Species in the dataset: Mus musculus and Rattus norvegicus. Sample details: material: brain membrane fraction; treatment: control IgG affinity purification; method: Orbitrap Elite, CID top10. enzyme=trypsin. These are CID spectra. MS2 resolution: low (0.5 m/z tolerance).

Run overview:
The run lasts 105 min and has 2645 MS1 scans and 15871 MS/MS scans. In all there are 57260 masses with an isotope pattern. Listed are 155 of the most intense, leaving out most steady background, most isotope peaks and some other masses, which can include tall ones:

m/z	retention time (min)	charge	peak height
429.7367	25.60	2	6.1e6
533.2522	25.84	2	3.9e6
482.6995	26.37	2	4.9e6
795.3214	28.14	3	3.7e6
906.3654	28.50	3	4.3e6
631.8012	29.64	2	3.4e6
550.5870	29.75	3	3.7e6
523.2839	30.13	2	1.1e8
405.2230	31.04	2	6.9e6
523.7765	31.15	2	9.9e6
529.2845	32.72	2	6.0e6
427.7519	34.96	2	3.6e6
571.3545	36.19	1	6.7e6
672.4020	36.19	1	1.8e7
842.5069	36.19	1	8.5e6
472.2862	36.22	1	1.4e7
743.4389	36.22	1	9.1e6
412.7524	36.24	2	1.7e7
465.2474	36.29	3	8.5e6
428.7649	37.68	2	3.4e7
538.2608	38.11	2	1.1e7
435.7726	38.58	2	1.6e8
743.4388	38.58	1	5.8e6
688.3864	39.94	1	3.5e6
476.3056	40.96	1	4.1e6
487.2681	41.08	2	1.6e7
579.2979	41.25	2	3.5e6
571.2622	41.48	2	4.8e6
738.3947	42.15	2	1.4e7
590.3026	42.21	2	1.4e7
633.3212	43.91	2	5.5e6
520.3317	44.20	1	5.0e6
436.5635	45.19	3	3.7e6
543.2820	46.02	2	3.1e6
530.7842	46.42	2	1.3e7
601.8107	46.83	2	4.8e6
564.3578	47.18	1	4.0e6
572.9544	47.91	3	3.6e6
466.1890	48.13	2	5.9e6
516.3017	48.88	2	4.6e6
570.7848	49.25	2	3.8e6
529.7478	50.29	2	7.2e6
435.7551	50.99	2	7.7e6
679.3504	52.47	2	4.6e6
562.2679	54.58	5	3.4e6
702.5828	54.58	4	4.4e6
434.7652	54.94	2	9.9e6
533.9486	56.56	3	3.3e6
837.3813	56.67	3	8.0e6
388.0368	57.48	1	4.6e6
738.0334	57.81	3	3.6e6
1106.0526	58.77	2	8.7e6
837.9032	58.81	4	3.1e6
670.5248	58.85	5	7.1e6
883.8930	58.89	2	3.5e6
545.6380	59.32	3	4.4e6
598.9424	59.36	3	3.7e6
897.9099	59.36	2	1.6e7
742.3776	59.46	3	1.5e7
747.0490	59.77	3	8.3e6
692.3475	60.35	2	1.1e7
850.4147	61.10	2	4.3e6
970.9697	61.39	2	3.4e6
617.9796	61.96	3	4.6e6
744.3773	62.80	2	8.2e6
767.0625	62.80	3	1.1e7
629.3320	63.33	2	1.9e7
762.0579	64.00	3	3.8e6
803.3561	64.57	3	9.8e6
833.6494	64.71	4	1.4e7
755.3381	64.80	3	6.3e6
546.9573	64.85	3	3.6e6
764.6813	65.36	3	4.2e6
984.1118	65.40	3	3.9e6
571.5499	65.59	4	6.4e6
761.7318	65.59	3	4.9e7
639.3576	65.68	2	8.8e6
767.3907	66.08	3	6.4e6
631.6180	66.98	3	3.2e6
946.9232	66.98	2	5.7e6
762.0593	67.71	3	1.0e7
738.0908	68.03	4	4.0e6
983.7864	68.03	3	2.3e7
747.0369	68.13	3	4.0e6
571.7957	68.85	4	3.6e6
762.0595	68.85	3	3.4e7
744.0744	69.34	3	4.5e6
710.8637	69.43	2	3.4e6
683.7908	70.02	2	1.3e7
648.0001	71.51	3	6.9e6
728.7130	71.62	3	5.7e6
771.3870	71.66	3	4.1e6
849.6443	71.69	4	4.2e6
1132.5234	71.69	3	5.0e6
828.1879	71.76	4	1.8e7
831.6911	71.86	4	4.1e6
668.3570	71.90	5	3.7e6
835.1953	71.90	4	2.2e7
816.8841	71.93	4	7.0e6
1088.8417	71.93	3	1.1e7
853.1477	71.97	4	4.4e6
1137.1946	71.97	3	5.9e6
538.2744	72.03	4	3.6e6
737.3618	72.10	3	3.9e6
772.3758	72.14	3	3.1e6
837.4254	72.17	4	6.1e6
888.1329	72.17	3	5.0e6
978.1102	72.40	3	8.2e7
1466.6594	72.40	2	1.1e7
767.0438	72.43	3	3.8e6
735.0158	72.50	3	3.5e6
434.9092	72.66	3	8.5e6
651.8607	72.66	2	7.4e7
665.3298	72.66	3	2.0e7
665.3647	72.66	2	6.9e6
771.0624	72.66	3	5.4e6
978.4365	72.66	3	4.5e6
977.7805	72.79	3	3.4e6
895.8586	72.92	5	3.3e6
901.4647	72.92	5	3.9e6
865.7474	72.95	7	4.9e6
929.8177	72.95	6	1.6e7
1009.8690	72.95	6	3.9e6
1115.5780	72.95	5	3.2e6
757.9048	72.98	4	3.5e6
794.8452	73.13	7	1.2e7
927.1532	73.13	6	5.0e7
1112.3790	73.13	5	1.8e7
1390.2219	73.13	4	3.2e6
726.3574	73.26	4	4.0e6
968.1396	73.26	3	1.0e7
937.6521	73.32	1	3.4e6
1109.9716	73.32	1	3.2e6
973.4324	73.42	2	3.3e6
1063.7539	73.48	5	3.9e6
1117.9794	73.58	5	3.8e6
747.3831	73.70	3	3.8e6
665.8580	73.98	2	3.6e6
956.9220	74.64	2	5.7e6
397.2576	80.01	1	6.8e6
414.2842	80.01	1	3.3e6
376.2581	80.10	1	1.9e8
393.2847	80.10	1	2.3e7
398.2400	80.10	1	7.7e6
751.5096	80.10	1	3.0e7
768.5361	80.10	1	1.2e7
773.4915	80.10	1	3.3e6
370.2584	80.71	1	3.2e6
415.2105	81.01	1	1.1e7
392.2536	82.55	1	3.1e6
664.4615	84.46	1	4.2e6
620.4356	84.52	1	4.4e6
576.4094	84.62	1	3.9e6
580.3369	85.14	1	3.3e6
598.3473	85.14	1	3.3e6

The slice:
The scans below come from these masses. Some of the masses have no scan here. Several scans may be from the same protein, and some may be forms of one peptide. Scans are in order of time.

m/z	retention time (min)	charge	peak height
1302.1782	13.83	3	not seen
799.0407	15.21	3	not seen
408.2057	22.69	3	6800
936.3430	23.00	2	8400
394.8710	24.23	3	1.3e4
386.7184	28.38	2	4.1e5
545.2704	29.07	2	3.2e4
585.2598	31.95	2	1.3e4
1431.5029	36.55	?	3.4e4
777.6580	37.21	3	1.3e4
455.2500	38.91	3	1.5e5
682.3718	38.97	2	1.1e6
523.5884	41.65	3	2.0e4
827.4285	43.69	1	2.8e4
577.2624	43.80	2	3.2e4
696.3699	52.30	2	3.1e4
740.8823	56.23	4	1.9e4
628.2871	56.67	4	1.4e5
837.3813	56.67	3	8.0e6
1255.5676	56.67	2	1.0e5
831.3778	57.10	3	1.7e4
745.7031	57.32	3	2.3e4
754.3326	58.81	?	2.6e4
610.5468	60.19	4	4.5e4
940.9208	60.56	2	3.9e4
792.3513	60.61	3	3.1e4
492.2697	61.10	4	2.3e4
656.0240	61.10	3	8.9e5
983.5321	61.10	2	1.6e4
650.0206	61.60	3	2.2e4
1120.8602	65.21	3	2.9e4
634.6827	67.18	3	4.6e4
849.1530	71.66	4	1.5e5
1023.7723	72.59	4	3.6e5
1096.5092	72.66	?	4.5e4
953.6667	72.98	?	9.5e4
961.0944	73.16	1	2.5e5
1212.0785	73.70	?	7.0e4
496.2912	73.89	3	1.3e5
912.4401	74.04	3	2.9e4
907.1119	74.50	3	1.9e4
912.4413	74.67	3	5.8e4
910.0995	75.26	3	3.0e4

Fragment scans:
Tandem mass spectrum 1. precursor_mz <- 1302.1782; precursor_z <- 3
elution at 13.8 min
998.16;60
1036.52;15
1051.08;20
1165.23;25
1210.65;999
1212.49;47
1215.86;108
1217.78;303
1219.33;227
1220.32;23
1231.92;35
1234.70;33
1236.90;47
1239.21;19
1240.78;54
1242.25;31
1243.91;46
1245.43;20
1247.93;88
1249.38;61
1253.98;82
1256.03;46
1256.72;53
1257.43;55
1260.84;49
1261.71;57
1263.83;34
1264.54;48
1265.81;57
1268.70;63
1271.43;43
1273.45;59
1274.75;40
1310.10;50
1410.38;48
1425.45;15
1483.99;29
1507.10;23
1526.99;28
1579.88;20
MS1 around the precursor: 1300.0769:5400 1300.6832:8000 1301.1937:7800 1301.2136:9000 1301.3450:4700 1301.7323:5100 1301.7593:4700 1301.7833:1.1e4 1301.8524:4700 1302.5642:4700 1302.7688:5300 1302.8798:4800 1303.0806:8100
Annotated peaks: none made
Sequences that fit: no peptide assigned

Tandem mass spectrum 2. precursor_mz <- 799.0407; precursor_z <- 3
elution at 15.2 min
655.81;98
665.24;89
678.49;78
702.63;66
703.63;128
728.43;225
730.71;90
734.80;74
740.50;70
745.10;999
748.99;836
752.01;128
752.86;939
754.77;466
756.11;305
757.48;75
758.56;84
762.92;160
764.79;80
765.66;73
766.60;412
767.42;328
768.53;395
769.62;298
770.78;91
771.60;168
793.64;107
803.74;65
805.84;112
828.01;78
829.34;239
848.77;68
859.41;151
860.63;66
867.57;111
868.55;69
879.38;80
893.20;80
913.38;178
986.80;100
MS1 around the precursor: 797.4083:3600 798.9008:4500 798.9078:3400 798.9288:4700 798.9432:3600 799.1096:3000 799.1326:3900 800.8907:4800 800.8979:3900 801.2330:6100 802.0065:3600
Annotated peaks: none made
Sequences that fit: unassigned

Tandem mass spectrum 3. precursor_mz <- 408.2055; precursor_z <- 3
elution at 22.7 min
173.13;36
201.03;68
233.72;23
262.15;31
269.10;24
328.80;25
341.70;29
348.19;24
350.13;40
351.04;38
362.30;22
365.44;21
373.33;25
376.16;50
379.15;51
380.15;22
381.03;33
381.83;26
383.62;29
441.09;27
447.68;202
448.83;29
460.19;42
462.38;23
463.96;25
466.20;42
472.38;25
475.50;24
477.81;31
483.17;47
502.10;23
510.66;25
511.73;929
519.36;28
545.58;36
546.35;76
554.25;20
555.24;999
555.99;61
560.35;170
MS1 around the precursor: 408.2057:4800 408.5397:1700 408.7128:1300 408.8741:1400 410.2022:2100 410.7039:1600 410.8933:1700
Annotated peaks: y4 = 554.25, y7++ = 447.68, y9++ = 511.73, y10++ = 555.24, b2 = 201.03
Sequences that fit: {"ISGAPDKYESR": 0.99}

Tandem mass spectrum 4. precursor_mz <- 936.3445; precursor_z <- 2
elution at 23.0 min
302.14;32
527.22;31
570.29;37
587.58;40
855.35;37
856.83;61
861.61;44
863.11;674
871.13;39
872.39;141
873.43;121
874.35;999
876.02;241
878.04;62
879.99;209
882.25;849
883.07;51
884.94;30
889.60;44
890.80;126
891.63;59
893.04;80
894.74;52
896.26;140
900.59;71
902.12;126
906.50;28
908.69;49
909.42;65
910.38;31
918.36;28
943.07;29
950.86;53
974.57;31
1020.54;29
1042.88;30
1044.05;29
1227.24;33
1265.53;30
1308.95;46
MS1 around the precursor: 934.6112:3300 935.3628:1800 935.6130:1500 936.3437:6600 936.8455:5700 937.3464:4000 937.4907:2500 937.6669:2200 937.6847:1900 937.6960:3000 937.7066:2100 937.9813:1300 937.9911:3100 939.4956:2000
Annotated peaks: none made
Sequences that fit: none found

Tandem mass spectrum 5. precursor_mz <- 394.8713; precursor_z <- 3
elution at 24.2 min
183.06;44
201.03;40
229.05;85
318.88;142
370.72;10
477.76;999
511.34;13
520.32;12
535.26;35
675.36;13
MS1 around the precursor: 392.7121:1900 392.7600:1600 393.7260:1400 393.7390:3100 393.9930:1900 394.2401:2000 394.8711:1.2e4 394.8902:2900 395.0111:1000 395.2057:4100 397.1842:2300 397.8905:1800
Annotated peaks: y4 = 477.76, y9++ = 535.26, b2 = 201.03, b2-H2O = 183.06
Sequences that fit: {"LSLYDLSDTR": 0.90}

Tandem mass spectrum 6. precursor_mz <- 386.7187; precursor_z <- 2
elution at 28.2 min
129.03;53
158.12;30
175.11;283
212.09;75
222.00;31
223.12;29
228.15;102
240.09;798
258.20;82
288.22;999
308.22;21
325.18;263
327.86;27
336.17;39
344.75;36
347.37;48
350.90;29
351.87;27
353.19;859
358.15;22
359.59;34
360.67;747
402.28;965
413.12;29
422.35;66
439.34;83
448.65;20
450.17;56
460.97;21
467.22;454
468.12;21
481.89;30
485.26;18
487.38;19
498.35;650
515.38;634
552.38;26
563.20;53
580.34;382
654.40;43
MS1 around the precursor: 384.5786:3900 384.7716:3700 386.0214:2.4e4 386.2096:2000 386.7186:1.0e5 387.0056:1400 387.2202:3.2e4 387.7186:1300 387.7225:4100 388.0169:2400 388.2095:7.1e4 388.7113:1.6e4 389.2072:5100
Annotated peaks: none made
Sequences that fit: no reliable match

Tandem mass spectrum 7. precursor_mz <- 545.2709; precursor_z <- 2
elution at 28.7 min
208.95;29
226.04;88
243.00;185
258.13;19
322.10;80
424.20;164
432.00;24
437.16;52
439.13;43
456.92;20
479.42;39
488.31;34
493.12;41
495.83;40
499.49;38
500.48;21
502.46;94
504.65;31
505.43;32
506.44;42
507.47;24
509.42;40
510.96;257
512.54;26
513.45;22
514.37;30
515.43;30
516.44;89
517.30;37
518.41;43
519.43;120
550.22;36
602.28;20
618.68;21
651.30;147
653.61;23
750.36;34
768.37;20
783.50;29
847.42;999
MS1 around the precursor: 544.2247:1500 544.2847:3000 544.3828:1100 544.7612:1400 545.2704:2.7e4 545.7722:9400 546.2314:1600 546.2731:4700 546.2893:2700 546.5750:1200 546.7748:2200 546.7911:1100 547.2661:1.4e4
Annotated peaks: y3 = 437.16, y4 = 550.22, y5 = 651.30, y7 = 847.42, y7++ = 424.20, y8++ = 488.31, b2 = 243.00, b4 = 439.13, b7 = 768.37, b2-NH3 = 226.04
Sequences that fit: {"NQPVTLDM(+15.99)R": 0.99}

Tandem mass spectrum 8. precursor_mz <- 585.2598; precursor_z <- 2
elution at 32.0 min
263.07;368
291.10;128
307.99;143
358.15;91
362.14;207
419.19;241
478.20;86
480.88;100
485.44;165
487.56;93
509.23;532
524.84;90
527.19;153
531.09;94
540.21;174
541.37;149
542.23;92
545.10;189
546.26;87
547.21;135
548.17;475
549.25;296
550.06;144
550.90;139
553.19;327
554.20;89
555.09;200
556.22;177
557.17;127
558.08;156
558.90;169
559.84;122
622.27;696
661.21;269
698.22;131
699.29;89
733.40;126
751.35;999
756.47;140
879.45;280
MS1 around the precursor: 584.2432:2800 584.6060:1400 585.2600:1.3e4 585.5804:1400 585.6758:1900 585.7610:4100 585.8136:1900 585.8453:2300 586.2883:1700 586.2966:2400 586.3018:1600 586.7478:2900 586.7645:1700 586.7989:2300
Annotated peaks: y3 = 362.14, y4 = 509.23, y5 = 622.27, y6 = 751.35, y7 = 879.45, b2 = 291.10, b3 = 419.19, b4 = 548.17, b5 = 661.21, b4-NH3 = 531.09, a2 = 263.07
Sequences that fit: {"(+27.99)-DFQELM(+15.99)NTK": 0.85}

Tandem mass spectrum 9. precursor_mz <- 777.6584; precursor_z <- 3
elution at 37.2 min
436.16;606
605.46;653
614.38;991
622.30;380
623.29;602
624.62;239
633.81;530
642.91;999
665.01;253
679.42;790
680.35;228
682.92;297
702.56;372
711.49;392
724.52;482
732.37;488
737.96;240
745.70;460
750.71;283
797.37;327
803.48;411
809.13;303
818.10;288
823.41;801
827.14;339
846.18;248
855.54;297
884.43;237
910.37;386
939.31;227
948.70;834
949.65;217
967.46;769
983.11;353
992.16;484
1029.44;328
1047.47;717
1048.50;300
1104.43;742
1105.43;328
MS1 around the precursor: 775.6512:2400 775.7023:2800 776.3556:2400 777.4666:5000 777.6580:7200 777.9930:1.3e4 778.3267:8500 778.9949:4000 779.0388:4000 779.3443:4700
Annotated peaks: y4 = 436.16, y5 = 622.30, y6 = 679.42, y8 = 823.41, y9 = 910.37, y10 = 967.46, y12++ = 614.38, b12 = 1104.43, b14++ = 682.92, b15++ = 711.49, b18++ = 827.14, b19++ = 855.54, b20++ = 948.70, b21++ = 992.16, b20-H2O++ = 939.31, b18-H2O++ or y16-NH3++ = 818.10, b12 13C = 1105.43
Sequences that fit: {"HGS(-18.01)GSGQSSSYSPYGSGSGWSSSR": 0.10, "HGSGS(-18.01)GQSSSYSPYGSGSGWSSSR": 0.10, "HGSGSGQS(-18.01)SSYSPYGSGSGWSSSR": 0.05, "HGSGSGQSS(-18.01)SYSPYGSGSGWSSSR": 0.05}
These differ only in where the modification sits.

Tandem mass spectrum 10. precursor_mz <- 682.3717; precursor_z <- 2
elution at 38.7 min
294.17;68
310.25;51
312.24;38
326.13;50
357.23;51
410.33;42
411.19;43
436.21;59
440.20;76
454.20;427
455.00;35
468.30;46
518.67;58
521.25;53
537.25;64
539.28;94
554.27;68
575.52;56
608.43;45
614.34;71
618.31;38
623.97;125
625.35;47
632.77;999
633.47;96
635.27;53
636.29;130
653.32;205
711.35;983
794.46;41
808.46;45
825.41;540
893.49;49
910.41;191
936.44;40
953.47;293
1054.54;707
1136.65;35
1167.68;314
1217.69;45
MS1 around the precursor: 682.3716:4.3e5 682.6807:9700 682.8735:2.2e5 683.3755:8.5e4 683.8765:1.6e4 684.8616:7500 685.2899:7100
Annotated peaks: y3 = 357.23, y4 = 454.20, y5 = 614.34, y6 = 711.35, y7 = 825.41, y8 = 953.47, y9 = 1054.54, y10 = 1167.68, y11++ = 632.77, b3 = 310.25, b4 = 411.19, b5 = 539.28, b6 = 653.32, b8 = 910.41, b11 = 1217.69, y4-H2O = 436.21, y7-NH3 = 808.46, y8-NH3 = 936.44, y11-H2O++ = 623.97, b5-H2O = 521.25, b6-H2O = 635.27, b6-NH3 = 636.29, b8-NH3 = 893.49, a6 = 625.35, y4 13C = 455.00
Sequences that fit: {"VPITQNPC(+57.02)PPLK": 0.99}

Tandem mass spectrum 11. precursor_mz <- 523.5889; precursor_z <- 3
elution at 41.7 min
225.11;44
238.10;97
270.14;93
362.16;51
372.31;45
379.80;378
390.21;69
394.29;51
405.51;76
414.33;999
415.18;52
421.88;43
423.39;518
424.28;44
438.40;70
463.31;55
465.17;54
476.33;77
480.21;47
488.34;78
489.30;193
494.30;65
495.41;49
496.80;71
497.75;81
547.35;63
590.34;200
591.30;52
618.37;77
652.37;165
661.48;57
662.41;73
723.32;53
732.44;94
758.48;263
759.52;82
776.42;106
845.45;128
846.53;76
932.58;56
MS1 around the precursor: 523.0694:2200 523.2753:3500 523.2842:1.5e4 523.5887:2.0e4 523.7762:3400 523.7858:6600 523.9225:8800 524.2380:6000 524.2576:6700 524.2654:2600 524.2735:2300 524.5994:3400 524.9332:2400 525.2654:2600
Annotated peaks: y3 = 390.21, y5 = 618.37, y6 = 732.44, y7++ = 423.39, b6 = 652.37, b7 = 723.32, b7++ = 362.16, b9++ = 476.33, b11++ = 590.34, y3-H2O = 372.31, y12-H2O++ = 662.41, b4-H2O = 394.29
Sequences that fit: {"VQALE(-18.01)EANNDLENK": 0.20, "VQALEE(-18.01)ANNDLENK": 0.20}
These differ only in where the modification sits.

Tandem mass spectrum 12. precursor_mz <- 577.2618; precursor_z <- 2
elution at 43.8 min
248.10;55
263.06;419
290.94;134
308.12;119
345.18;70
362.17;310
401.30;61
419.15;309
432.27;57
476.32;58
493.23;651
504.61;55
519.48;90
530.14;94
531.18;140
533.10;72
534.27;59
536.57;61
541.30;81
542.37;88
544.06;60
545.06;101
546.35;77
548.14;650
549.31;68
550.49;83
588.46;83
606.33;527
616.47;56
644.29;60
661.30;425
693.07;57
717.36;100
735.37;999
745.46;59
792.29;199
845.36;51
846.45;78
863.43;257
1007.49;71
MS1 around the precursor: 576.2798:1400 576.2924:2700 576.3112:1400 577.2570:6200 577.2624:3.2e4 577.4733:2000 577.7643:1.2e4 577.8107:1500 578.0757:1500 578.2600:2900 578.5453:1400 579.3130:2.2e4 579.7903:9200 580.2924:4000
Relative to scan 8, the neutral mass is about 16.00 Da lighter. Recurring here: scan 8's b2, b3, b4, b5 and y3. Shifted by that mass: that scan's y4 to 493.23, y5 to 606.33, y6 to 735.37, y7 to 863.43.
Annotated peaks: y2 = 248.10, y3 = 362.17, y4 = 493.23, y5 = 606.33, y6 = 735.37, y7 = 863.43, y7++ = 432.27, b2 = 290.94, b3 = 419.15, b4 = 548.14, b5 = 661.30, b6 = 792.29, b8 = 1007.49, y3-NH3 = 345.18, y4-NH3 = 476.32, y6-H2O = 717.36, y7-H2O = 845.36, y7-NH3 = 846.45, b4-H2O = 530.14, b4-NH3 = 531.18, b5-NH3 = 644.29, a2 = 263.06, b4 13C = 549.31
Sequences that fit: {"(+27.99)-DFQELMNTK": 0.85}

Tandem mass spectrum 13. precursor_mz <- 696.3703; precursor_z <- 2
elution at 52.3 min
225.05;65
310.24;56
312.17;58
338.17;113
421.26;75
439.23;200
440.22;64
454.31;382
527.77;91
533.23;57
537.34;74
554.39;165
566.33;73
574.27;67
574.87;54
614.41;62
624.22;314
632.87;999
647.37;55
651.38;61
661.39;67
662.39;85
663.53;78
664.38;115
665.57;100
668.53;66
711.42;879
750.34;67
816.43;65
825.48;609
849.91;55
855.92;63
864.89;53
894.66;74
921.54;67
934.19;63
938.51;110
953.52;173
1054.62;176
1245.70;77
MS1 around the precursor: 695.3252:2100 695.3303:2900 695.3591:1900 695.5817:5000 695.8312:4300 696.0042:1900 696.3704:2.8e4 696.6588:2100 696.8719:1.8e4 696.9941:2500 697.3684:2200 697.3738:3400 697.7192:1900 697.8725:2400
Against scan 10, the neutral mass is about 28.00 Da heavier. Shared peaks include that scan's y4, y5, y6, y7, y8, y9 and y11++. Moved by the same mass: scan 10's b3 to 338.17, b4 to 439.23, b8 to 938.51, b11 to 1245.70.
Annotated peaks: y4 = 454.31, y5 = 614.41, y6 = 711.42, y7 = 825.48, y8 = 953.52, y9 = 1054.62, y9++ = 527.77, y11++ = 632.87, b2 = 225.05, b3 = 338.17, b4 = 439.23, b8 = 938.51, b11 = 1245.70, b4-H2O = 421.26, b6-NH3 = 664.38, b8-NH3 = 921.54, a3 = 310.24, b4 13C = 440.22
Sequences that fit: {"(+27.99)-VPITQNPC(+57.02)PPLK": 0.85}

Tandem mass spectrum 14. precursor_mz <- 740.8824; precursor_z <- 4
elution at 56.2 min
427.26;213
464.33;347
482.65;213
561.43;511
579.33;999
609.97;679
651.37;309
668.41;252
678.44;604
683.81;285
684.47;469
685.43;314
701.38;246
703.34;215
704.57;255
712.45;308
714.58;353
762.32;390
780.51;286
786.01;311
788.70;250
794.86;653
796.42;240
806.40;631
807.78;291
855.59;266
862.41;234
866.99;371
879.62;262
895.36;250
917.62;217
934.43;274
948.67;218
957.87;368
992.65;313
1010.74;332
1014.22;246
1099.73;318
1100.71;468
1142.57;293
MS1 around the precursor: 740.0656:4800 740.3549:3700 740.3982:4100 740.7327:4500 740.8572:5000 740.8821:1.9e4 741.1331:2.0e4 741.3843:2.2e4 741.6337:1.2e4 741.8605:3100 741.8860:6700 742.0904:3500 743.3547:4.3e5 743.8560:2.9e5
Annotated peaks: y4 = 464.33, y5 = 579.33, y6 = 678.44, y7 = 806.40, y8 = 934.43, y14++ = 866.99, b9 = 1100.71, b15++ = 957.87, b16++ = 1014.22, y8-NH3 = 917.62, b15-H2O++ = 948.67, b18++ or y10-H2O = 1142.57
Sequences that fit: {"FLEQQNQVLQT(+27.99)KWELLQQVDTSTR": 0.20, "FLEQQNQVLQTK(+27.99)WELLQQVDTSTR": 0.15}
These differ only in where the modification sits.

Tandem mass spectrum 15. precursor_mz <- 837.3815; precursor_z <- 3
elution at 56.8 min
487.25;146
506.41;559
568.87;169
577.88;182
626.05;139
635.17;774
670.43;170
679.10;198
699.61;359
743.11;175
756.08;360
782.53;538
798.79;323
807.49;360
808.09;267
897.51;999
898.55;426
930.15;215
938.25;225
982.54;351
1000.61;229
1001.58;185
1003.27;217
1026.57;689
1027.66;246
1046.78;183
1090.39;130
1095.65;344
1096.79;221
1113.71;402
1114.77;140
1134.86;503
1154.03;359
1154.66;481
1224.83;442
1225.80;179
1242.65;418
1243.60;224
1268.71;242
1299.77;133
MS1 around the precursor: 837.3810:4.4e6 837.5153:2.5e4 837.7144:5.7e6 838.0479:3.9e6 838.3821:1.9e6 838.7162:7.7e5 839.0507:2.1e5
Annotated peaks: y6 = 506.41, y8 = 782.53, y9 = 897.51, y10 = 1026.57, y11 = 1154.66, y11++ = 577.88, y13 = 1268.71, y13++ = 635.17, y14++ = 699.61, y15++ = 756.08, y18++ = 938.25, y21++ = 1134.86, b8 = 1000.61, b9 = 1113.71, b10 = 1242.65, b11 = 1299.77, b12++ = 679.10, b13++ = 743.11, b14++ = 807.49, b17++ = 1003.27, b18++ = 1046.78, b19++ = 1090.39, b21++ = 1154.03, y11-H2O++ = 568.87, b8-H2O = 982.54, b9-H2O = 1095.65, y13-H2O++ or y18+++ = 626.05, y9 13C = 898.55, b8 13C = 1001.58, y10 13C = 1027.66, b9-H2O 13C = 1096.79, b9 13C = 1114.77, b10 13C = 1243.60
Sequences that fit: {"EIETYHNLLEGGQEDFESSGAGK": 0.99}

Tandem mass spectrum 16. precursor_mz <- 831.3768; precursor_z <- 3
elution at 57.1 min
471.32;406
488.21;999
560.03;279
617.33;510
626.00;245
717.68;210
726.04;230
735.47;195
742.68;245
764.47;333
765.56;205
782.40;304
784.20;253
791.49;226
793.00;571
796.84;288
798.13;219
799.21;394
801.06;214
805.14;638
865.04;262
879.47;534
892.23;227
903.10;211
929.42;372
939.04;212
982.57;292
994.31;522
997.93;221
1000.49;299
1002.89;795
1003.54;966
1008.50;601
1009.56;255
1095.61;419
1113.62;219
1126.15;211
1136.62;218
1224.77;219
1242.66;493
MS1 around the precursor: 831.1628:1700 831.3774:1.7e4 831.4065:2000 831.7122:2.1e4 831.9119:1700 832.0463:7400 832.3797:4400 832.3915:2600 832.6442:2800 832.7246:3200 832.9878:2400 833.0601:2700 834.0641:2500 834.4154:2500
Annotated peaks: y6 = 488.21, y7 = 617.33, y8 = 764.47, y9 = 879.47, y10 = 1008.50, y11 = 1136.62, y13++ = 626.00, b8 = 1000.49, b9 = 1113.62, b10 = 1242.66, b15++ = 865.04, b17++ = 1002.89, y6-NH3 = 471.32, y11-H2O++ = 560.03, b8-H2O = 982.57, b9-H2O = 1095.61, y8 13C = 765.56, y10 13C = 1009.56
Sequences that fit: {"EIETYHNLLEGGQEDFES(-18.01)SGAGK": 0.20, "EIETYHNLLEGGQEDFESS(-18.01)GAGK": 0.20}
These differ only in where the modification sits.

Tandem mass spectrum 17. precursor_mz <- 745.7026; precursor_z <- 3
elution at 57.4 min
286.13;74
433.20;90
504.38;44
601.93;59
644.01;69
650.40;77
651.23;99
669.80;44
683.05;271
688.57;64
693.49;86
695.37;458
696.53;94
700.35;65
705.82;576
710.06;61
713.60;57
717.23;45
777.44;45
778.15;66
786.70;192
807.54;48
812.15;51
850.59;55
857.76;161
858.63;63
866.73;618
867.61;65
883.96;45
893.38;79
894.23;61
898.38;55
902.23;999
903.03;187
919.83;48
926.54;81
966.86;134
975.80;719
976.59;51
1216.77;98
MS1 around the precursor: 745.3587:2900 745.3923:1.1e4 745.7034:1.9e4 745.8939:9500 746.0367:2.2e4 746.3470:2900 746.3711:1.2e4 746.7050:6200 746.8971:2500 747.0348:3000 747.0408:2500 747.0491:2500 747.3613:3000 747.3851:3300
Annotated peaks: y11++ = 644.01, y14++ = 786.70, y15++ = 866.73, y16++ = 902.23, y16+++ = 601.93, y17++ = 975.80, y18+++ = 688.57, b3 = 286.13, b4 = 433.20, b5 = 504.38, y6-H2O = 695.37, y14-H2O++ = 777.44, b13++ or y12++ = 693.49, y15-H2O++ or y15-NH3++ = 857.76, y17-H2O++ or y17-NH3++ = 966.86, y6-H2O 13C = 696.53
Sequences that fit: {"(+27.99)-GSLFAC(+57.02)SVVHEGLHNHLTTK": 0.30, "GS(+27.99)LFAC(+57.02)SVVHEGLHNHLTTK": 0.05}
These differ only in where the modification sits.

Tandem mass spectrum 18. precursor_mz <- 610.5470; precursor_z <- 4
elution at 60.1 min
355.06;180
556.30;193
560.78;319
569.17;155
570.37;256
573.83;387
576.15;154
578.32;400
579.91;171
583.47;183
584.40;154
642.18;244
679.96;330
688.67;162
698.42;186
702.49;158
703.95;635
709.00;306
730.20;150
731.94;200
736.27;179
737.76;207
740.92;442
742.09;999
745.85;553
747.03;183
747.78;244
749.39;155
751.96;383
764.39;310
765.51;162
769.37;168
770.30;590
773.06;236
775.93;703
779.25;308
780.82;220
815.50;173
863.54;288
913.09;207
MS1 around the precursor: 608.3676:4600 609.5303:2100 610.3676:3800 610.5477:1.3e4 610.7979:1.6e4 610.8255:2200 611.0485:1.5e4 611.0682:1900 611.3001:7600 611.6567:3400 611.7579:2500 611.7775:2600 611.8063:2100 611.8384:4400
Annotated peaks: none made
Sequences that fit: no peptide assigned

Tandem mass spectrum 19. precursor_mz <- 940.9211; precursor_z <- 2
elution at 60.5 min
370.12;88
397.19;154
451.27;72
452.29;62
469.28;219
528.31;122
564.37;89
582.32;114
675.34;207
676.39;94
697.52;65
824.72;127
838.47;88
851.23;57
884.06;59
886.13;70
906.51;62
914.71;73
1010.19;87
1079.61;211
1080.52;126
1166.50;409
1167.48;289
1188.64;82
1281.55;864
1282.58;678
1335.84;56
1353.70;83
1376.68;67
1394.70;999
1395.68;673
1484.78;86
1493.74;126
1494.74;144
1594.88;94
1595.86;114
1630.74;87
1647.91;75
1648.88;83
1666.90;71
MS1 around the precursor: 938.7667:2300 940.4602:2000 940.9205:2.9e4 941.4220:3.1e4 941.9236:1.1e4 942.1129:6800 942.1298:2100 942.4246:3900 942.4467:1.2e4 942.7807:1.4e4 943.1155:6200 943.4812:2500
Annotated peaks: y3 = 397.19, y4 = 528.31, y5 = 675.34, y6 = 838.47, y9 = 1079.61, y10 = 1166.50, y11 = 1281.55, y12 = 1394.70, y13 = 1493.74, y14 = 1594.88, y16++ = 884.06, b13 = 1353.70, b14 = 1484.78, y12-H2O = 1376.68, y15-NH3 = 1648.88, b4-H2O = 370.12, b5-H2O = 469.28, b6-H2O = 582.32, b7-H2O = 697.52, b12-H2O = 1188.64, b13-H2O = 1335.84, b15-NH3 = 1630.74, y5 13C = 676.39, y9 13C = 1080.52, y10 13C = 1167.48, y11 13C = 1282.58, y12 13C = 1395.68, y13 13C = 1494.74, y14 13C = 1595.86
Sequences that fit: {"NTATVLDSD(-18.01)GSYFMYSK": 0.35, "NTATVLDSDGS(-18.01)YFMYSK": 0.30, "NTATVLDS(-18.01)DGSYFMYSK": 0.15, "NTATVLD(-18.01)SDGSYFMYSK": 0.05}
These differ only in where the modification sits.

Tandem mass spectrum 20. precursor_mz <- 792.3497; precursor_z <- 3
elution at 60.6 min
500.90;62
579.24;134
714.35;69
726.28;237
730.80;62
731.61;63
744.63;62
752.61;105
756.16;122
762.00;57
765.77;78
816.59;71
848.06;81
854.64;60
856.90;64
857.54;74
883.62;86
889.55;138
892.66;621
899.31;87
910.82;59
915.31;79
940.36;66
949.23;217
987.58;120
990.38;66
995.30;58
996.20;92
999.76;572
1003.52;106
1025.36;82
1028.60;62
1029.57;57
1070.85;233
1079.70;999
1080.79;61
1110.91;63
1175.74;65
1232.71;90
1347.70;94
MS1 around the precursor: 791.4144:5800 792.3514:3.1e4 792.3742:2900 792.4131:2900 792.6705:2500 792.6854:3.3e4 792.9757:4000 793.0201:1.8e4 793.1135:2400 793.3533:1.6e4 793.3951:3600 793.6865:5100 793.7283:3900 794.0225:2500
Annotated peaks: y5 = 579.24, y6 = 726.28, y7 = 889.55, y8 = 1003.52, y10 = 1175.74, y11 = 1232.71, y12 = 1347.70, y13++ = 730.80, y15++ = 856.90, y16++ = 892.66, y17++ = 949.23, y18++ = 999.76, y19++ = 1079.70, b8 = 915.31, b9 = 1028.60, b16++ = 899.31, y15-H2O++ = 848.06, y16-H2O++ = 883.62, b15-H2O++ = 816.59, y19-H2O++ or y19-NH3++ = 1070.85
Sequences that fit: {"GC(+57.02)C(+57.02)TIADHIN(+0.98)GATNYFFSPTK": 0.95}

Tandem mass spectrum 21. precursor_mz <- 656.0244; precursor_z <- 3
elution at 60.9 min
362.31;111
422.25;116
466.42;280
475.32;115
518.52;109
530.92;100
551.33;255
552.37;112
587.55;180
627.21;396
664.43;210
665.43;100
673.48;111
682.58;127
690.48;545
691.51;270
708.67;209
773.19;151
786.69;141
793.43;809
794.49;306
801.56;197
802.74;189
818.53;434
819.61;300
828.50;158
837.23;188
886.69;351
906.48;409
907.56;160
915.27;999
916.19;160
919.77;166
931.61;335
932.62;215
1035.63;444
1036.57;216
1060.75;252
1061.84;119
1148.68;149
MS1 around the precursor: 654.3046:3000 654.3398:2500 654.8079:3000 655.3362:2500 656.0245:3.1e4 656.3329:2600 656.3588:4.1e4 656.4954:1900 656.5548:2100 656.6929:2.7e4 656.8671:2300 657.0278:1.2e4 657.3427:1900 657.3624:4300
Annotated peaks: y3 = 362.31, y4 = 475.32, y6 = 690.48, y7 = 818.53, y8 = 931.61, y8++ = 466.42, y9 = 1060.75, y9++ = 530.92, y10++ = 587.55, y12++ = 708.67, y13++ = 773.19, y14++ = 837.23, y15++ = 886.69, y16++ = 915.27, b4 = 422.25, b5 = 551.33, b6 = 664.43, b7 = 793.43, b8 = 906.48, b9 = 1035.63, b9++ = 518.52, b10 = 1148.68, b12++ = 682.58, y7-NH3 = 801.56, y6-NH3 or b12-H2O++ = 673.48, b5 13C = 552.37, b6 13C = 665.43, y6 13C = 691.51, b7 13C = 794.49, b8 13C = 907.56, y8 13C = 932.62, b9 13C = 1036.57, y9 13C = 1061.84
Sequences that fit: {"HGVQELEIELQSQLSKK": 0.99}

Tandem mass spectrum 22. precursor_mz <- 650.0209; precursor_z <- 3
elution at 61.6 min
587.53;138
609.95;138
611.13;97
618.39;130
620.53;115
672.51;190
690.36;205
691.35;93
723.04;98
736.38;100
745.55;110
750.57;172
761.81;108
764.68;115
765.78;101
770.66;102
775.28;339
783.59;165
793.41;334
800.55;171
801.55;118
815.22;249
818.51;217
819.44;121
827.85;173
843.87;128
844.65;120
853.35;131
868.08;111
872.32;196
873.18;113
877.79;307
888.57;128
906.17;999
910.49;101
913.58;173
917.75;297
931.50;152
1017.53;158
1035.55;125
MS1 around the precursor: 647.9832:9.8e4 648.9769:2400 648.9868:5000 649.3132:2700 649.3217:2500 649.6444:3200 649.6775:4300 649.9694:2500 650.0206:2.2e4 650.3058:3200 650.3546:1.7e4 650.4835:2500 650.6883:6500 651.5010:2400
Annotated peaks: y6 = 690.36, y7 = 818.51, y8 = 931.50, y10++ = 587.53, y14++ = 827.85, y15++ = 877.79, y16++ = 906.17, b7 = 775.28, b9 = 1017.53, y6 13C = 691.35, y7 13C = 819.44
Sequences that fit: {"HGVQE(-18.01)LEIELQSQLSKK": 0.15, "HGVQELE(-18.01)IELQSQLSKK": 0.15}
These differ only in where the modification sits.

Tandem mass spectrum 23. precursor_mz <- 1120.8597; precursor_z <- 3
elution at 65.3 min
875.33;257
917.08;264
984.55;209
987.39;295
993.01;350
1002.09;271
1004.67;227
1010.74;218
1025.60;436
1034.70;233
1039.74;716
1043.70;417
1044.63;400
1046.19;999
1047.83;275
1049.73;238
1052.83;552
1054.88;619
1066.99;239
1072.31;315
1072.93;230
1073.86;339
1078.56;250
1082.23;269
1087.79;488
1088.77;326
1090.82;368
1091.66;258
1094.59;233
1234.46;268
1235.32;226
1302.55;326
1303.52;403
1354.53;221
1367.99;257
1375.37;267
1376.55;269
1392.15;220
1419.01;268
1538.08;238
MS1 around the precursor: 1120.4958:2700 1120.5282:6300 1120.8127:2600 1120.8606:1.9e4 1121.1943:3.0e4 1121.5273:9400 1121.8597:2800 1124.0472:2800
Annotated peaks: none made
Sequences that fit: no peptide assigned

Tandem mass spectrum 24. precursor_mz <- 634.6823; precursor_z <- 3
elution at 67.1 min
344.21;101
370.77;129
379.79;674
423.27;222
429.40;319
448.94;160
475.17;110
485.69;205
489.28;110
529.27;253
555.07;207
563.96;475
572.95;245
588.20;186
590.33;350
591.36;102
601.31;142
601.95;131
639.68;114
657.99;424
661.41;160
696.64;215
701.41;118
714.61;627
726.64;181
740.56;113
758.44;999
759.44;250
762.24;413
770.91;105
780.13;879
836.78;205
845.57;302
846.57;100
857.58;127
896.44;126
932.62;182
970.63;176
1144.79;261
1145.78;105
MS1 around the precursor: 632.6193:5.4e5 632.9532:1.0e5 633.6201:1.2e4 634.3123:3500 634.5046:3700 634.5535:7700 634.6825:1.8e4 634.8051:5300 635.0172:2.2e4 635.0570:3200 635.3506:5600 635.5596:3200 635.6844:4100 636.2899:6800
Annotated peaks: y7 = 758.44, b8 = 845.57, b11 = 1144.79, b11++ = 572.95, b13++ = 657.99, b14++ = 714.61, b11-H2O++ = 563.96, y4 or b4 = 475.17, y5 or b5 = 588.20, y7 13C = 759.44, b8 13C = 846.57, b11 13C = 1145.78
Sequences that fit: {"VEFVLSVAGEIIGLGNVW": 0.60}

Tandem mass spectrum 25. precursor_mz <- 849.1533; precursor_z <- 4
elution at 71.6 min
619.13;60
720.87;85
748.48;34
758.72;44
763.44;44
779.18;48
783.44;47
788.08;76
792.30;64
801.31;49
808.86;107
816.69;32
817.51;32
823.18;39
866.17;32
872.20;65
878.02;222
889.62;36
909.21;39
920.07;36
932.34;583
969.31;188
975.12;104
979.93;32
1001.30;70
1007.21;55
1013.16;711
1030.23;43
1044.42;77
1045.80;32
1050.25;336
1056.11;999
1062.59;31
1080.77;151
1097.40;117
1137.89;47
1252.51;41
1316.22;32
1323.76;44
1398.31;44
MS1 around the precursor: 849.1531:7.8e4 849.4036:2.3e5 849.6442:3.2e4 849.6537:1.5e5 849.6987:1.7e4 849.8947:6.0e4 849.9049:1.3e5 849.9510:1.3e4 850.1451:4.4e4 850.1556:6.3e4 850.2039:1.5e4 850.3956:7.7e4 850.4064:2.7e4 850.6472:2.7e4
Annotated peaks: y7 = 748.48, y10 = 1062.59, y19++ = 1030.23, y20++ = 1080.77, y20+++ = 720.87, y24++ = 1316.22, y24+++ = 878.02, y25+++ = 932.34, y26+++ = 975.12, y27+++ = 1013.16, y28+++ = 1056.11, b6 = 763.44, y10-H2O = 1044.42
Sequences that fit: {"DIENQYETQITQIEHEVSSSGQEVQSSAKE": 0.90}

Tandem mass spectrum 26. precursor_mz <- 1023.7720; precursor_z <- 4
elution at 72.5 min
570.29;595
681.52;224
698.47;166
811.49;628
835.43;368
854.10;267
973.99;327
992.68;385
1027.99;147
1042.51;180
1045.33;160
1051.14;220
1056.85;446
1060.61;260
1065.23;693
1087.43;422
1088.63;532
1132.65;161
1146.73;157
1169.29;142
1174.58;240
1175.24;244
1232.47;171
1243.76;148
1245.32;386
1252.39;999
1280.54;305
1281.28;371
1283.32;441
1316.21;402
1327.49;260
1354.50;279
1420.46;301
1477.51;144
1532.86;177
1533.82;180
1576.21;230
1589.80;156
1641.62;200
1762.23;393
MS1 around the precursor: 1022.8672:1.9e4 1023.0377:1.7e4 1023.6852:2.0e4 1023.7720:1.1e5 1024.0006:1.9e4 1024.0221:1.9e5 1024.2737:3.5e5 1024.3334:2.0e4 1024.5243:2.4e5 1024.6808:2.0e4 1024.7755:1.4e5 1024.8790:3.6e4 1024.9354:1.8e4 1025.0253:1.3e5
Annotated peaks: y5 = 570.29, y6 = 698.47, y7 = 811.49, y20++ = 1065.23, y21++ = 1146.73, y22++ = 1175.24, y24++ = 1252.39, y24+++ = 835.43, y25++ = 1280.54, y25+++ = 854.10, y26++ = 1354.50, y30+++ = 992.68, y34+++ = 1087.43, b13 = 1060.61, b15 = 1174.58, b20 = 1589.80, b31++ = 1327.49, b33++ = 1420.46, b34++ = 1477.51, b37++ = 1641.62, b39++ = 1762.23, y6-NH3 = 681.52, b13-H2O = 1042.51, b36-NH3++ or b36-H2O++ = 1576.21
Sequences that fit: {"FGGFGGPGGVGGLGGPGGFGPGGYPGGIHEVSVNQSLLQPLNVK": 0.90}

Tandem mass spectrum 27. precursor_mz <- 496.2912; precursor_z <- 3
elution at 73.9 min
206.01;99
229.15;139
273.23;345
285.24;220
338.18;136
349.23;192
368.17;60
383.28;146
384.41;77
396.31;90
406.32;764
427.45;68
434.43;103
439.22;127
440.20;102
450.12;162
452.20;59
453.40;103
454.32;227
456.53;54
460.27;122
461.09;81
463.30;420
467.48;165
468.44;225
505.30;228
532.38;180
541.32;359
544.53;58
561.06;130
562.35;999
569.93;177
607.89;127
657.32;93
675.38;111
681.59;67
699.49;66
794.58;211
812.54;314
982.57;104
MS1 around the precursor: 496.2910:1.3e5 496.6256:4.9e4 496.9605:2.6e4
Annotated peaks: y3 = 349.23, y4 = 406.32, y5 = 505.30, y6 = 562.35, y7 = 675.38, y7++ = 338.18, y12++ = 607.89, b3 = 273.23, b7 = 699.49, b8 = 812.54, b9++ = 463.30, b10 = 982.57, b11++ = 541.32, b12++ = 569.93, b4-H2O = 368.17, b7-H2O = 681.59, b9-H2O++ = 454.32, b11-H2O++ = 532.38, b12-H2O++ = 561.06, b14++ or y7-H2O = 657.32
Sequences that fit: {"NGTIISIILGVGSSR": 0.99}

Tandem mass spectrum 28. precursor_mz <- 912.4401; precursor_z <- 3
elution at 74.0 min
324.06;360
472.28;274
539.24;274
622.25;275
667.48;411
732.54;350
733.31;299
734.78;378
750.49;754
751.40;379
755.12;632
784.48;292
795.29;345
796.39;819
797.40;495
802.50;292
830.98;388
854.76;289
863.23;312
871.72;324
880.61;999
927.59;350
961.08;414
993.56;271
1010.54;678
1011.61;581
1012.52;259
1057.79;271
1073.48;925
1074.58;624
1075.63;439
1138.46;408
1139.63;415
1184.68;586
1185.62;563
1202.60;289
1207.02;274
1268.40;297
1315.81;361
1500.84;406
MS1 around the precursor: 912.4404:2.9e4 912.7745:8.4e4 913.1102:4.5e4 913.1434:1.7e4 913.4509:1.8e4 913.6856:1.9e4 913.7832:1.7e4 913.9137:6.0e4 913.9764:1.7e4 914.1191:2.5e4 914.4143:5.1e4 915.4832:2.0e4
Annotated peaks: y4 = 472.28, y7 = 784.48, y13++ = 734.78, y15++ = 863.23, y17++ = 993.56, y18++ = 1057.79, y21++ = 1207.02, b2 = 324.06, b5 = 622.25, b6 = 750.49, b8 = 1010.54, b9 = 1138.46, b12++ = 755.12, b6 13C = 751.40
Sequences that fit: {"YC(+57.02)GQLQM(+15.99)IQEQISNLEAQIT(-18.01)DVR": 0.20, "YC(+57.02)GQLQM(+15.99)IQEQISNLEAQITD(-18.01)VR": 0.15}
These differ only in where the modification sits.

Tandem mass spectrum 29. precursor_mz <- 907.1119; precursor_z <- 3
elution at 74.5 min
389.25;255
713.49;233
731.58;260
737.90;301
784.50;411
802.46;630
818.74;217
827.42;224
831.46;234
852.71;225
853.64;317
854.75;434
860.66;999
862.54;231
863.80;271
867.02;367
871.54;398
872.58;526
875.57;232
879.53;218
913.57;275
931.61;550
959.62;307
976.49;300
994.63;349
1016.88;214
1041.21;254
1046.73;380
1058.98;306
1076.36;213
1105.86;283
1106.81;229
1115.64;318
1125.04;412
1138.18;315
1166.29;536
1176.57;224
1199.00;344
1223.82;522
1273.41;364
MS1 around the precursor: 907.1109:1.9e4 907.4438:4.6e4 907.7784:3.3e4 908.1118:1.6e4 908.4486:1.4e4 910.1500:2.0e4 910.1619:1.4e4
Annotated peaks: none made
Sequences that fit: unidentified

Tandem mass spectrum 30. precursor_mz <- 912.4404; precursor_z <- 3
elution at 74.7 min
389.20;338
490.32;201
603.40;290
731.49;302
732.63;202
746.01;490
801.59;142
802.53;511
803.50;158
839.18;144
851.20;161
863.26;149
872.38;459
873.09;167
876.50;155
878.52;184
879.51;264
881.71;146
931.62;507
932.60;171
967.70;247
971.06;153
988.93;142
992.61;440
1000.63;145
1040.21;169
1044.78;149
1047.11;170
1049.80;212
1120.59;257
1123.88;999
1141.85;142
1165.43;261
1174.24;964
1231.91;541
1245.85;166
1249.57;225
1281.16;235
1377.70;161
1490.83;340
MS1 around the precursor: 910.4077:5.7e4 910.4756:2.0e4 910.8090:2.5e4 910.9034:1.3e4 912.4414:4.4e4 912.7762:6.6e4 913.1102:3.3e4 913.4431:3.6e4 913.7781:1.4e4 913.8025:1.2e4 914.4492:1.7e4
Annotated peaks: none made
Sequences that fit: no confident match

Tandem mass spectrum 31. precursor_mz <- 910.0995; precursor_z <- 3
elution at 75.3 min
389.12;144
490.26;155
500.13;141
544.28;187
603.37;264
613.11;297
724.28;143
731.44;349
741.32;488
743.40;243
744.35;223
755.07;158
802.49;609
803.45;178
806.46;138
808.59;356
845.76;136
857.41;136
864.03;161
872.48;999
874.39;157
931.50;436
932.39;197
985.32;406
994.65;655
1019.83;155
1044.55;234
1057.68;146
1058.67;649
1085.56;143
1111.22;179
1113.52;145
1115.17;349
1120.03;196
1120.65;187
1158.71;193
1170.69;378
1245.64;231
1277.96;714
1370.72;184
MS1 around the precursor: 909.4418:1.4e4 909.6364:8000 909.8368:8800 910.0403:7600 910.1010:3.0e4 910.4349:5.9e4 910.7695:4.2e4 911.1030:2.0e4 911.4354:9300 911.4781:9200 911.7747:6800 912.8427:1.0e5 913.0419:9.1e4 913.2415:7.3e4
Annotated peaks: y3 = 389.12, y4 = 490.26, y5 = 603.37, y6 = 731.44, y7 = 802.49, y8 = 931.50, y9 = 1044.55, y10 = 1158.71, y11 = 1245.64, y14++ = 808.59, y15++ = 872.48, y17++ = 994.65, y18++ = 1058.67, y19++ = 1115.17, b4 = 500.13, b5 = 613.11, b6 = 741.32, b8 = 985.32, b9 = 1113.52, b11 = 1370.72, b19++ = 1120.03, b20++ = 1170.69, b22++ = 1277.96, b6-NH3 = 724.28, b19-H2O++ = 1111.22, y7 13C = 803.45, y8 13C = 932.39
Sequences that fit: {"YC(+47.98)GQLQMIQEQISNLEAQITDVR": 0.85}

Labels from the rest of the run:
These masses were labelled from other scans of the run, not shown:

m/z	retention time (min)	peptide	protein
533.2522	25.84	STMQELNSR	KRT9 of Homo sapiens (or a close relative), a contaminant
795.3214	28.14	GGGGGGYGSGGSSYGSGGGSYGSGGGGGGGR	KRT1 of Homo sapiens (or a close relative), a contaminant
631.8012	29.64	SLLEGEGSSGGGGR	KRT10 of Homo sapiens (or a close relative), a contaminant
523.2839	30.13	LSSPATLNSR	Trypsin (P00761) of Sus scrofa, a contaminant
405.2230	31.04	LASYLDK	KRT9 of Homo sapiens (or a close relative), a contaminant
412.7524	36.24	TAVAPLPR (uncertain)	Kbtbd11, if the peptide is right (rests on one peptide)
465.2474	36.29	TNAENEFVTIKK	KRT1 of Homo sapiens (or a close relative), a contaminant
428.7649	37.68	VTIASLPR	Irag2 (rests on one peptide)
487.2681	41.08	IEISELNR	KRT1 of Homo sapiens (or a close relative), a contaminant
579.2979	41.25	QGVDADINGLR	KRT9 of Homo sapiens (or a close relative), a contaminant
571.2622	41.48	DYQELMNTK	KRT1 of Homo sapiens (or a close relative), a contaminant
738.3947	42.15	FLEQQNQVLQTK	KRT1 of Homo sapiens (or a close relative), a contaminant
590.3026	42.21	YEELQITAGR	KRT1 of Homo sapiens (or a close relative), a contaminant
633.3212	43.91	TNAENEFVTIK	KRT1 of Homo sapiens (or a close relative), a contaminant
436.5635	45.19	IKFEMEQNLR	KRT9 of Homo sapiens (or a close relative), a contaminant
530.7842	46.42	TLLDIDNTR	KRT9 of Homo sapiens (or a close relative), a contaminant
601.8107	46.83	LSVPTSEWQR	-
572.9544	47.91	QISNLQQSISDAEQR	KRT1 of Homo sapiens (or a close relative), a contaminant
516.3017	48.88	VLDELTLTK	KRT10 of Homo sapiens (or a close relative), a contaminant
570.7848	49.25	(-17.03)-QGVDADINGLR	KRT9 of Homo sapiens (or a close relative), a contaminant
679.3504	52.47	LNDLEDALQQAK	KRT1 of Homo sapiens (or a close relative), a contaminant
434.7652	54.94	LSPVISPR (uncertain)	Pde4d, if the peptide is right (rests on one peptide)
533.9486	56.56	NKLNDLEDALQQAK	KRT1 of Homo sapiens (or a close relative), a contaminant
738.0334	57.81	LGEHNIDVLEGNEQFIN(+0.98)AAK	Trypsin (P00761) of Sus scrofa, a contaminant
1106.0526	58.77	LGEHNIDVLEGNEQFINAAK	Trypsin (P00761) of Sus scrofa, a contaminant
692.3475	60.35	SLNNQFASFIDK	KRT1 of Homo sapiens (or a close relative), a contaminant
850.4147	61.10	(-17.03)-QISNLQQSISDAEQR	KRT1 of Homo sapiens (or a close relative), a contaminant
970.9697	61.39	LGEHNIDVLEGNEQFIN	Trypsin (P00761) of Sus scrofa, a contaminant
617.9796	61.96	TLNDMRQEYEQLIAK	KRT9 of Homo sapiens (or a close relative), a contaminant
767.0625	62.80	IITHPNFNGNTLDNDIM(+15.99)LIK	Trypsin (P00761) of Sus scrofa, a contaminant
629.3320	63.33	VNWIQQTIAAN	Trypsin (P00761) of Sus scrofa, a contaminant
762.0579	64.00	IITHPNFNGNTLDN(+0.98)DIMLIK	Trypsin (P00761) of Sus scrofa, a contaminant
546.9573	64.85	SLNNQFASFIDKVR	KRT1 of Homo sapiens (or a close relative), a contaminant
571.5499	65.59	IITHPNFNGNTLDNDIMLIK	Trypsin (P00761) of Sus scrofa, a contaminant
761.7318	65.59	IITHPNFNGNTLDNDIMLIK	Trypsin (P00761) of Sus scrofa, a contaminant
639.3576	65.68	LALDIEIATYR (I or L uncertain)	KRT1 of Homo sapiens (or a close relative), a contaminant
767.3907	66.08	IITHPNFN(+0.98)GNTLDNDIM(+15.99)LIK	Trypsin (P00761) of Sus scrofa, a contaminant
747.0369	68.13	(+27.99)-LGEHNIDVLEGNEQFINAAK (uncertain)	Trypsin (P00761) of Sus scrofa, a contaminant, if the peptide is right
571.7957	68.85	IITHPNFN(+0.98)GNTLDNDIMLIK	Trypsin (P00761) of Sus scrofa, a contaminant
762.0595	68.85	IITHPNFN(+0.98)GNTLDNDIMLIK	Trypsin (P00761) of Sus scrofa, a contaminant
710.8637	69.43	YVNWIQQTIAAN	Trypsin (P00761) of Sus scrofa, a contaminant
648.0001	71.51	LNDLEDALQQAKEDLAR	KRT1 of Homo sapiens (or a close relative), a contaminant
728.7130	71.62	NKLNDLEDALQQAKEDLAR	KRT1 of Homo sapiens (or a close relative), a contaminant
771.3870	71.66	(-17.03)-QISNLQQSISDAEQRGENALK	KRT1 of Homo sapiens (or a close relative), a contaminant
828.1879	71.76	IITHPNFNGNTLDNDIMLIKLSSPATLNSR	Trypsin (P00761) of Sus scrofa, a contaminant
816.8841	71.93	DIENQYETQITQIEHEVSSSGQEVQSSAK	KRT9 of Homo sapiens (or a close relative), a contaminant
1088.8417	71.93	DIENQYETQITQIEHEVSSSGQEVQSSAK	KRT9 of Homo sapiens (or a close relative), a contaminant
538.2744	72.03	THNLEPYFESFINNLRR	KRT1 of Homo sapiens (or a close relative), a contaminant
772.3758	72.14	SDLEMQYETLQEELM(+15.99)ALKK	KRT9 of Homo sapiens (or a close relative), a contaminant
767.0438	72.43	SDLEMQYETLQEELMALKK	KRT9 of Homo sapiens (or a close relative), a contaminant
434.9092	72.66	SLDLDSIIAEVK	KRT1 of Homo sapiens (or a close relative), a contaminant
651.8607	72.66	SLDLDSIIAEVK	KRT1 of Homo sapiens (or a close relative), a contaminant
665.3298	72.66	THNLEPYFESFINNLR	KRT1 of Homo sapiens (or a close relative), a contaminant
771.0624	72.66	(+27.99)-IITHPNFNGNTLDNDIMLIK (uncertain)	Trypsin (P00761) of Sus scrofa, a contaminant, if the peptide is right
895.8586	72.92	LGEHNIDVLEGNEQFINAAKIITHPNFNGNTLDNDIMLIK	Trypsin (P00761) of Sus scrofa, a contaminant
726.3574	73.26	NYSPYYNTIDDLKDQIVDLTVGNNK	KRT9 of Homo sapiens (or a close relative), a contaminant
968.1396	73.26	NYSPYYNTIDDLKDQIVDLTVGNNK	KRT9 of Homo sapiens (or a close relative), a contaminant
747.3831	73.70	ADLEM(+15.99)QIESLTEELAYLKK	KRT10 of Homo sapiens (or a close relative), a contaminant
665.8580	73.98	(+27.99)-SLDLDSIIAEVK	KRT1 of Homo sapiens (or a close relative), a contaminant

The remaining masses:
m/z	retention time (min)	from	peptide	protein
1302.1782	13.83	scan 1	not assigned	-
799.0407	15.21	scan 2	not assigned	-
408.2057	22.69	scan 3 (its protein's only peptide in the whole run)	ISGAPDKYESR	Mag (rests on one peptide)
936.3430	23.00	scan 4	not assigned	-
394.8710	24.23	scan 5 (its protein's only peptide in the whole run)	LSLYDLSDTR	RCG63362 (A6IP33) (rests on one peptide)
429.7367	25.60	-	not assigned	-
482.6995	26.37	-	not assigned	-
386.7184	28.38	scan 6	not assigned	-
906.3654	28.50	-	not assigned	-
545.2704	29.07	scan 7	NQPVTLDM(+15.99)R	Mb21d2
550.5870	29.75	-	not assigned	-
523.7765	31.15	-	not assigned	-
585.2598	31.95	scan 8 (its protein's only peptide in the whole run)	(+27.99)-DFQELM(+15.99)NTK	Krt1 (or a close relative), a contaminant (rests on one peptide)
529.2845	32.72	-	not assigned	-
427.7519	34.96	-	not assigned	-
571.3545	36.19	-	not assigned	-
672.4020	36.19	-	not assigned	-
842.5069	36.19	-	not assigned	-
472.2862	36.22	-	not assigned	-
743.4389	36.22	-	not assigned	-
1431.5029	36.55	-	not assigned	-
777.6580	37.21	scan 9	HGS(-18.01)GSGQSSSYSPYGSGSGWSSSR (only a guess)	HRNR of Homo sapiens, a contaminant, if the peptide is right
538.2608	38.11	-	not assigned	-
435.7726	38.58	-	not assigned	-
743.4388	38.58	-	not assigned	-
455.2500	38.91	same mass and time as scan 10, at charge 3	VPITQNPC(+57.02)PPLK	Ig-like domain-containing protein (Q9D8L4)
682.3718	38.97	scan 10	VPITQNPC(+57.02)PPLK	Ig-like domain-containing protein (Q9D8L4)
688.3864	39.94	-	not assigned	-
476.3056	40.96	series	likely an ethoxylated polymer, one of a series 44.026 Da apart in neutral mass	-
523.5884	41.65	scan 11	VQALE(-18.01)EANNDLENK (only a guess)	KRT9 of Homo sapiens (or a close relative), a contaminant, if the peptide is right
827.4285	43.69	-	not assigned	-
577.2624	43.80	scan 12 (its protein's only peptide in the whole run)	(+27.99)-DFQELMNTK	Krt1 (or a close relative), a contaminant (rests on one peptide)
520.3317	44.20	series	likely an ethoxylated polymer, one of a series 44.026 Da apart in neutral mass	-
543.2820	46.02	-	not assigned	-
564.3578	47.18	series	likely an ethoxylated polymer, one of a series 44.026 Da apart in neutral mass	-
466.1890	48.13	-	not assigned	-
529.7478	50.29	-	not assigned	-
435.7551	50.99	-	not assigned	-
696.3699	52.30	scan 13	(+27.99)-VPITQNPC(+57.02)PPLK	Ig-like domain-containing protein (Q9D8L4)
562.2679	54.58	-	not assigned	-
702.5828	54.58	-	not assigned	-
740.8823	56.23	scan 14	FLEQQNQVLQT(+27.99)KWELLQQVDTSTR (only a guess)	KRT1 of Homo sapiens (or a close relative), a contaminant, if the peptide is right
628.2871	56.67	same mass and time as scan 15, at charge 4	EIETYHNLLEGGQEDFESSGAGK	KRT9 of Homo sapiens (or a close relative), a contaminant
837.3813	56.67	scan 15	EIETYHNLLEGGQEDFESSGAGK	KRT9 of Homo sapiens (or a close relative), a contaminant
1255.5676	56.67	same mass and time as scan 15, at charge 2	EIETYHNLLEGGQEDFESSGAGK	KRT9 of Homo sapiens (or a close relative), a contaminant
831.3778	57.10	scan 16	EIETYHNLLEGGQEDFES(-18.01)SGAGK (only a guess)	KRT9 of Homo sapiens (or a close relative), a contaminant, if the peptide is right
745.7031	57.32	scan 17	(+27.99)-GSLFAC(+57.02)SVVHEGLHNHLTTK (only a guess)	Ig-like domain-containing protein (Q9D8L4), if the peptide is right
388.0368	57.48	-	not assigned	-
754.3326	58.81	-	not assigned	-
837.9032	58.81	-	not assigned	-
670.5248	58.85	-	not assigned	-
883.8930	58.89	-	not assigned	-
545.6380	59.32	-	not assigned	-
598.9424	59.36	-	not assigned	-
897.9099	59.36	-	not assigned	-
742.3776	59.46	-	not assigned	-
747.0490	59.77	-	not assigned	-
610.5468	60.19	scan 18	not assigned	-
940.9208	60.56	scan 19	NTATVLDSD(-18.01)GSYFMYSK (site uncertain)	Ig-like domain-containing protein (Q9D8L4)
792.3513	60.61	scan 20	GC(+57.02)C(+57.02)TIADHIN(+0.98)GATNYFFSPTK	Mb21d2
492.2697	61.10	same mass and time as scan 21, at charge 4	HGVQELEIELQSQLSKK	KRT9 of Homo sapiens (or a close relative), a contaminant
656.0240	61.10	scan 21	HGVQELEIELQSQLSKK	KRT9 of Homo sapiens (or a close relative), a contaminant
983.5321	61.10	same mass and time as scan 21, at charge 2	HGVQELEIELQSQLSKK	KRT9 of Homo sapiens (or a close relative), a contaminant
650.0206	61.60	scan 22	HGVQE(-18.01)LEIELQSQLSKK (only a guess)	KRT9 of Homo sapiens (or a close relative), a contaminant, if the peptide is right
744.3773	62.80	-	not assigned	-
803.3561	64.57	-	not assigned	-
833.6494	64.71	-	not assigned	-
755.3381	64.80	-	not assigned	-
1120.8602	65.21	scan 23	not assigned	-
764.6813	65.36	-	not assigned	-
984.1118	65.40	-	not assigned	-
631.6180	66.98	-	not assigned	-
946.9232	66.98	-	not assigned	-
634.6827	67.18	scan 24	VEFVLSVAGEIIGLGNVW (uncertain)	Slc6a11, if the peptide is right
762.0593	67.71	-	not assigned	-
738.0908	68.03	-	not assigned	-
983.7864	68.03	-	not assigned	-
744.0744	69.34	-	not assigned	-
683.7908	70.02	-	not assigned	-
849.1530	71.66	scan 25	DIENQYETQITQIEHEVSSSGQEVQSSAKE	KRT9 of Homo sapiens (or a close relative), a contaminant
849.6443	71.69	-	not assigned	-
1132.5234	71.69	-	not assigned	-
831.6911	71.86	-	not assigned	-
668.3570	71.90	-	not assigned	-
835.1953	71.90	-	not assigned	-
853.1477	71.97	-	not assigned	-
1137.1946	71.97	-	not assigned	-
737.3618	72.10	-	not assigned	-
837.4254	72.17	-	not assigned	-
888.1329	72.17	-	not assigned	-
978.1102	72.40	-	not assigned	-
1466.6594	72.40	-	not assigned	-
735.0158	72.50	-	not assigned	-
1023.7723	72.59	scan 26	FGGFGGPGGVGGLGGPGGFGPGGYPGGIHEVSVNQSLLQPLNVK	-
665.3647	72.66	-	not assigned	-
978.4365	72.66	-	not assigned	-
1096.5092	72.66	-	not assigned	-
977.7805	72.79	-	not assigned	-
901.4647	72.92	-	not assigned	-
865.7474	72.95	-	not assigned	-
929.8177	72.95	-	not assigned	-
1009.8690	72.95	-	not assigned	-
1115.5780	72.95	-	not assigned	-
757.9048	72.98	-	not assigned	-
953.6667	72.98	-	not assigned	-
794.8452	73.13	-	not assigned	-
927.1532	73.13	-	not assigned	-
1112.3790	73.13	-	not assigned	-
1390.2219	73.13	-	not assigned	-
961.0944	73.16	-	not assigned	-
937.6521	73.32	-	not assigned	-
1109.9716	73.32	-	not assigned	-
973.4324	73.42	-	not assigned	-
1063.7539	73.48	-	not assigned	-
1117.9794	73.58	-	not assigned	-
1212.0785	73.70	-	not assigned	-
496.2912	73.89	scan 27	NGTIISIILGVGSSR	Mb21d2
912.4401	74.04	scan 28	YC(+57.02)GQLQM(+15.99)IQEQISNLEAQIT(-18.01)DVR (only a guess)	KRT9 of Homo sapiens (or a close relative), a contaminant, if the peptide is right
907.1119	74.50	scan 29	not assigned	-
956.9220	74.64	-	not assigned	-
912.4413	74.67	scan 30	not assigned	-
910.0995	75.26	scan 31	YC(+47.98)GQLQMIQEQISNLEAQITDVR	KRT9 of Homo sapiens (or a close relative), a contaminant
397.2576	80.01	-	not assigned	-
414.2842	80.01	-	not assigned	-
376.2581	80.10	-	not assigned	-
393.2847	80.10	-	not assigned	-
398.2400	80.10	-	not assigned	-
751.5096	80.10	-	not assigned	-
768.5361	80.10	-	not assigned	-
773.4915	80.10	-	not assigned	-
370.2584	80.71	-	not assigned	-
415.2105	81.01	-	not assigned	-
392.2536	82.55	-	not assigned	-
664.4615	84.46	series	likely an ethoxylated polymer, one of a series 44.026 Da apart in neutral mass	-
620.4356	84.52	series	likely an ethoxylated polymer, one of a series 44.026 Da apart in neutral mass	-
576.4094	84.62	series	likely an ethoxylated polymer, one of a series 44.026 Da apart in neutral mass	-
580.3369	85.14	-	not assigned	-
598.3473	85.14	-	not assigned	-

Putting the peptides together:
- Scans 7, 20 and 27: 3 peptides of Nucleotidyltransferase MB21D2 (Mb21d2, Q8C525). These scans cover residues 68-76, 100-120 and 153-167 of its 428 residues.
- Scans 10, 13 and 19: 2 peptides of Ig-like domain-containing protein (Q9D8L4). These scans cover residues 239-250 and 419-435 of its 473 residues. Scan 17 may belong here too.
- Scans 15, 21, 25 and 31: 4 peptides of Keratin, type I cytoskeletal 9 (KRT9, P35527, Homo sapiens), a common contaminant. These scans cover residues 340-369, 375-391, 405-427 and 450-472 of its 623 residues. Scans 11, 16, 22 and 28 may belong here too.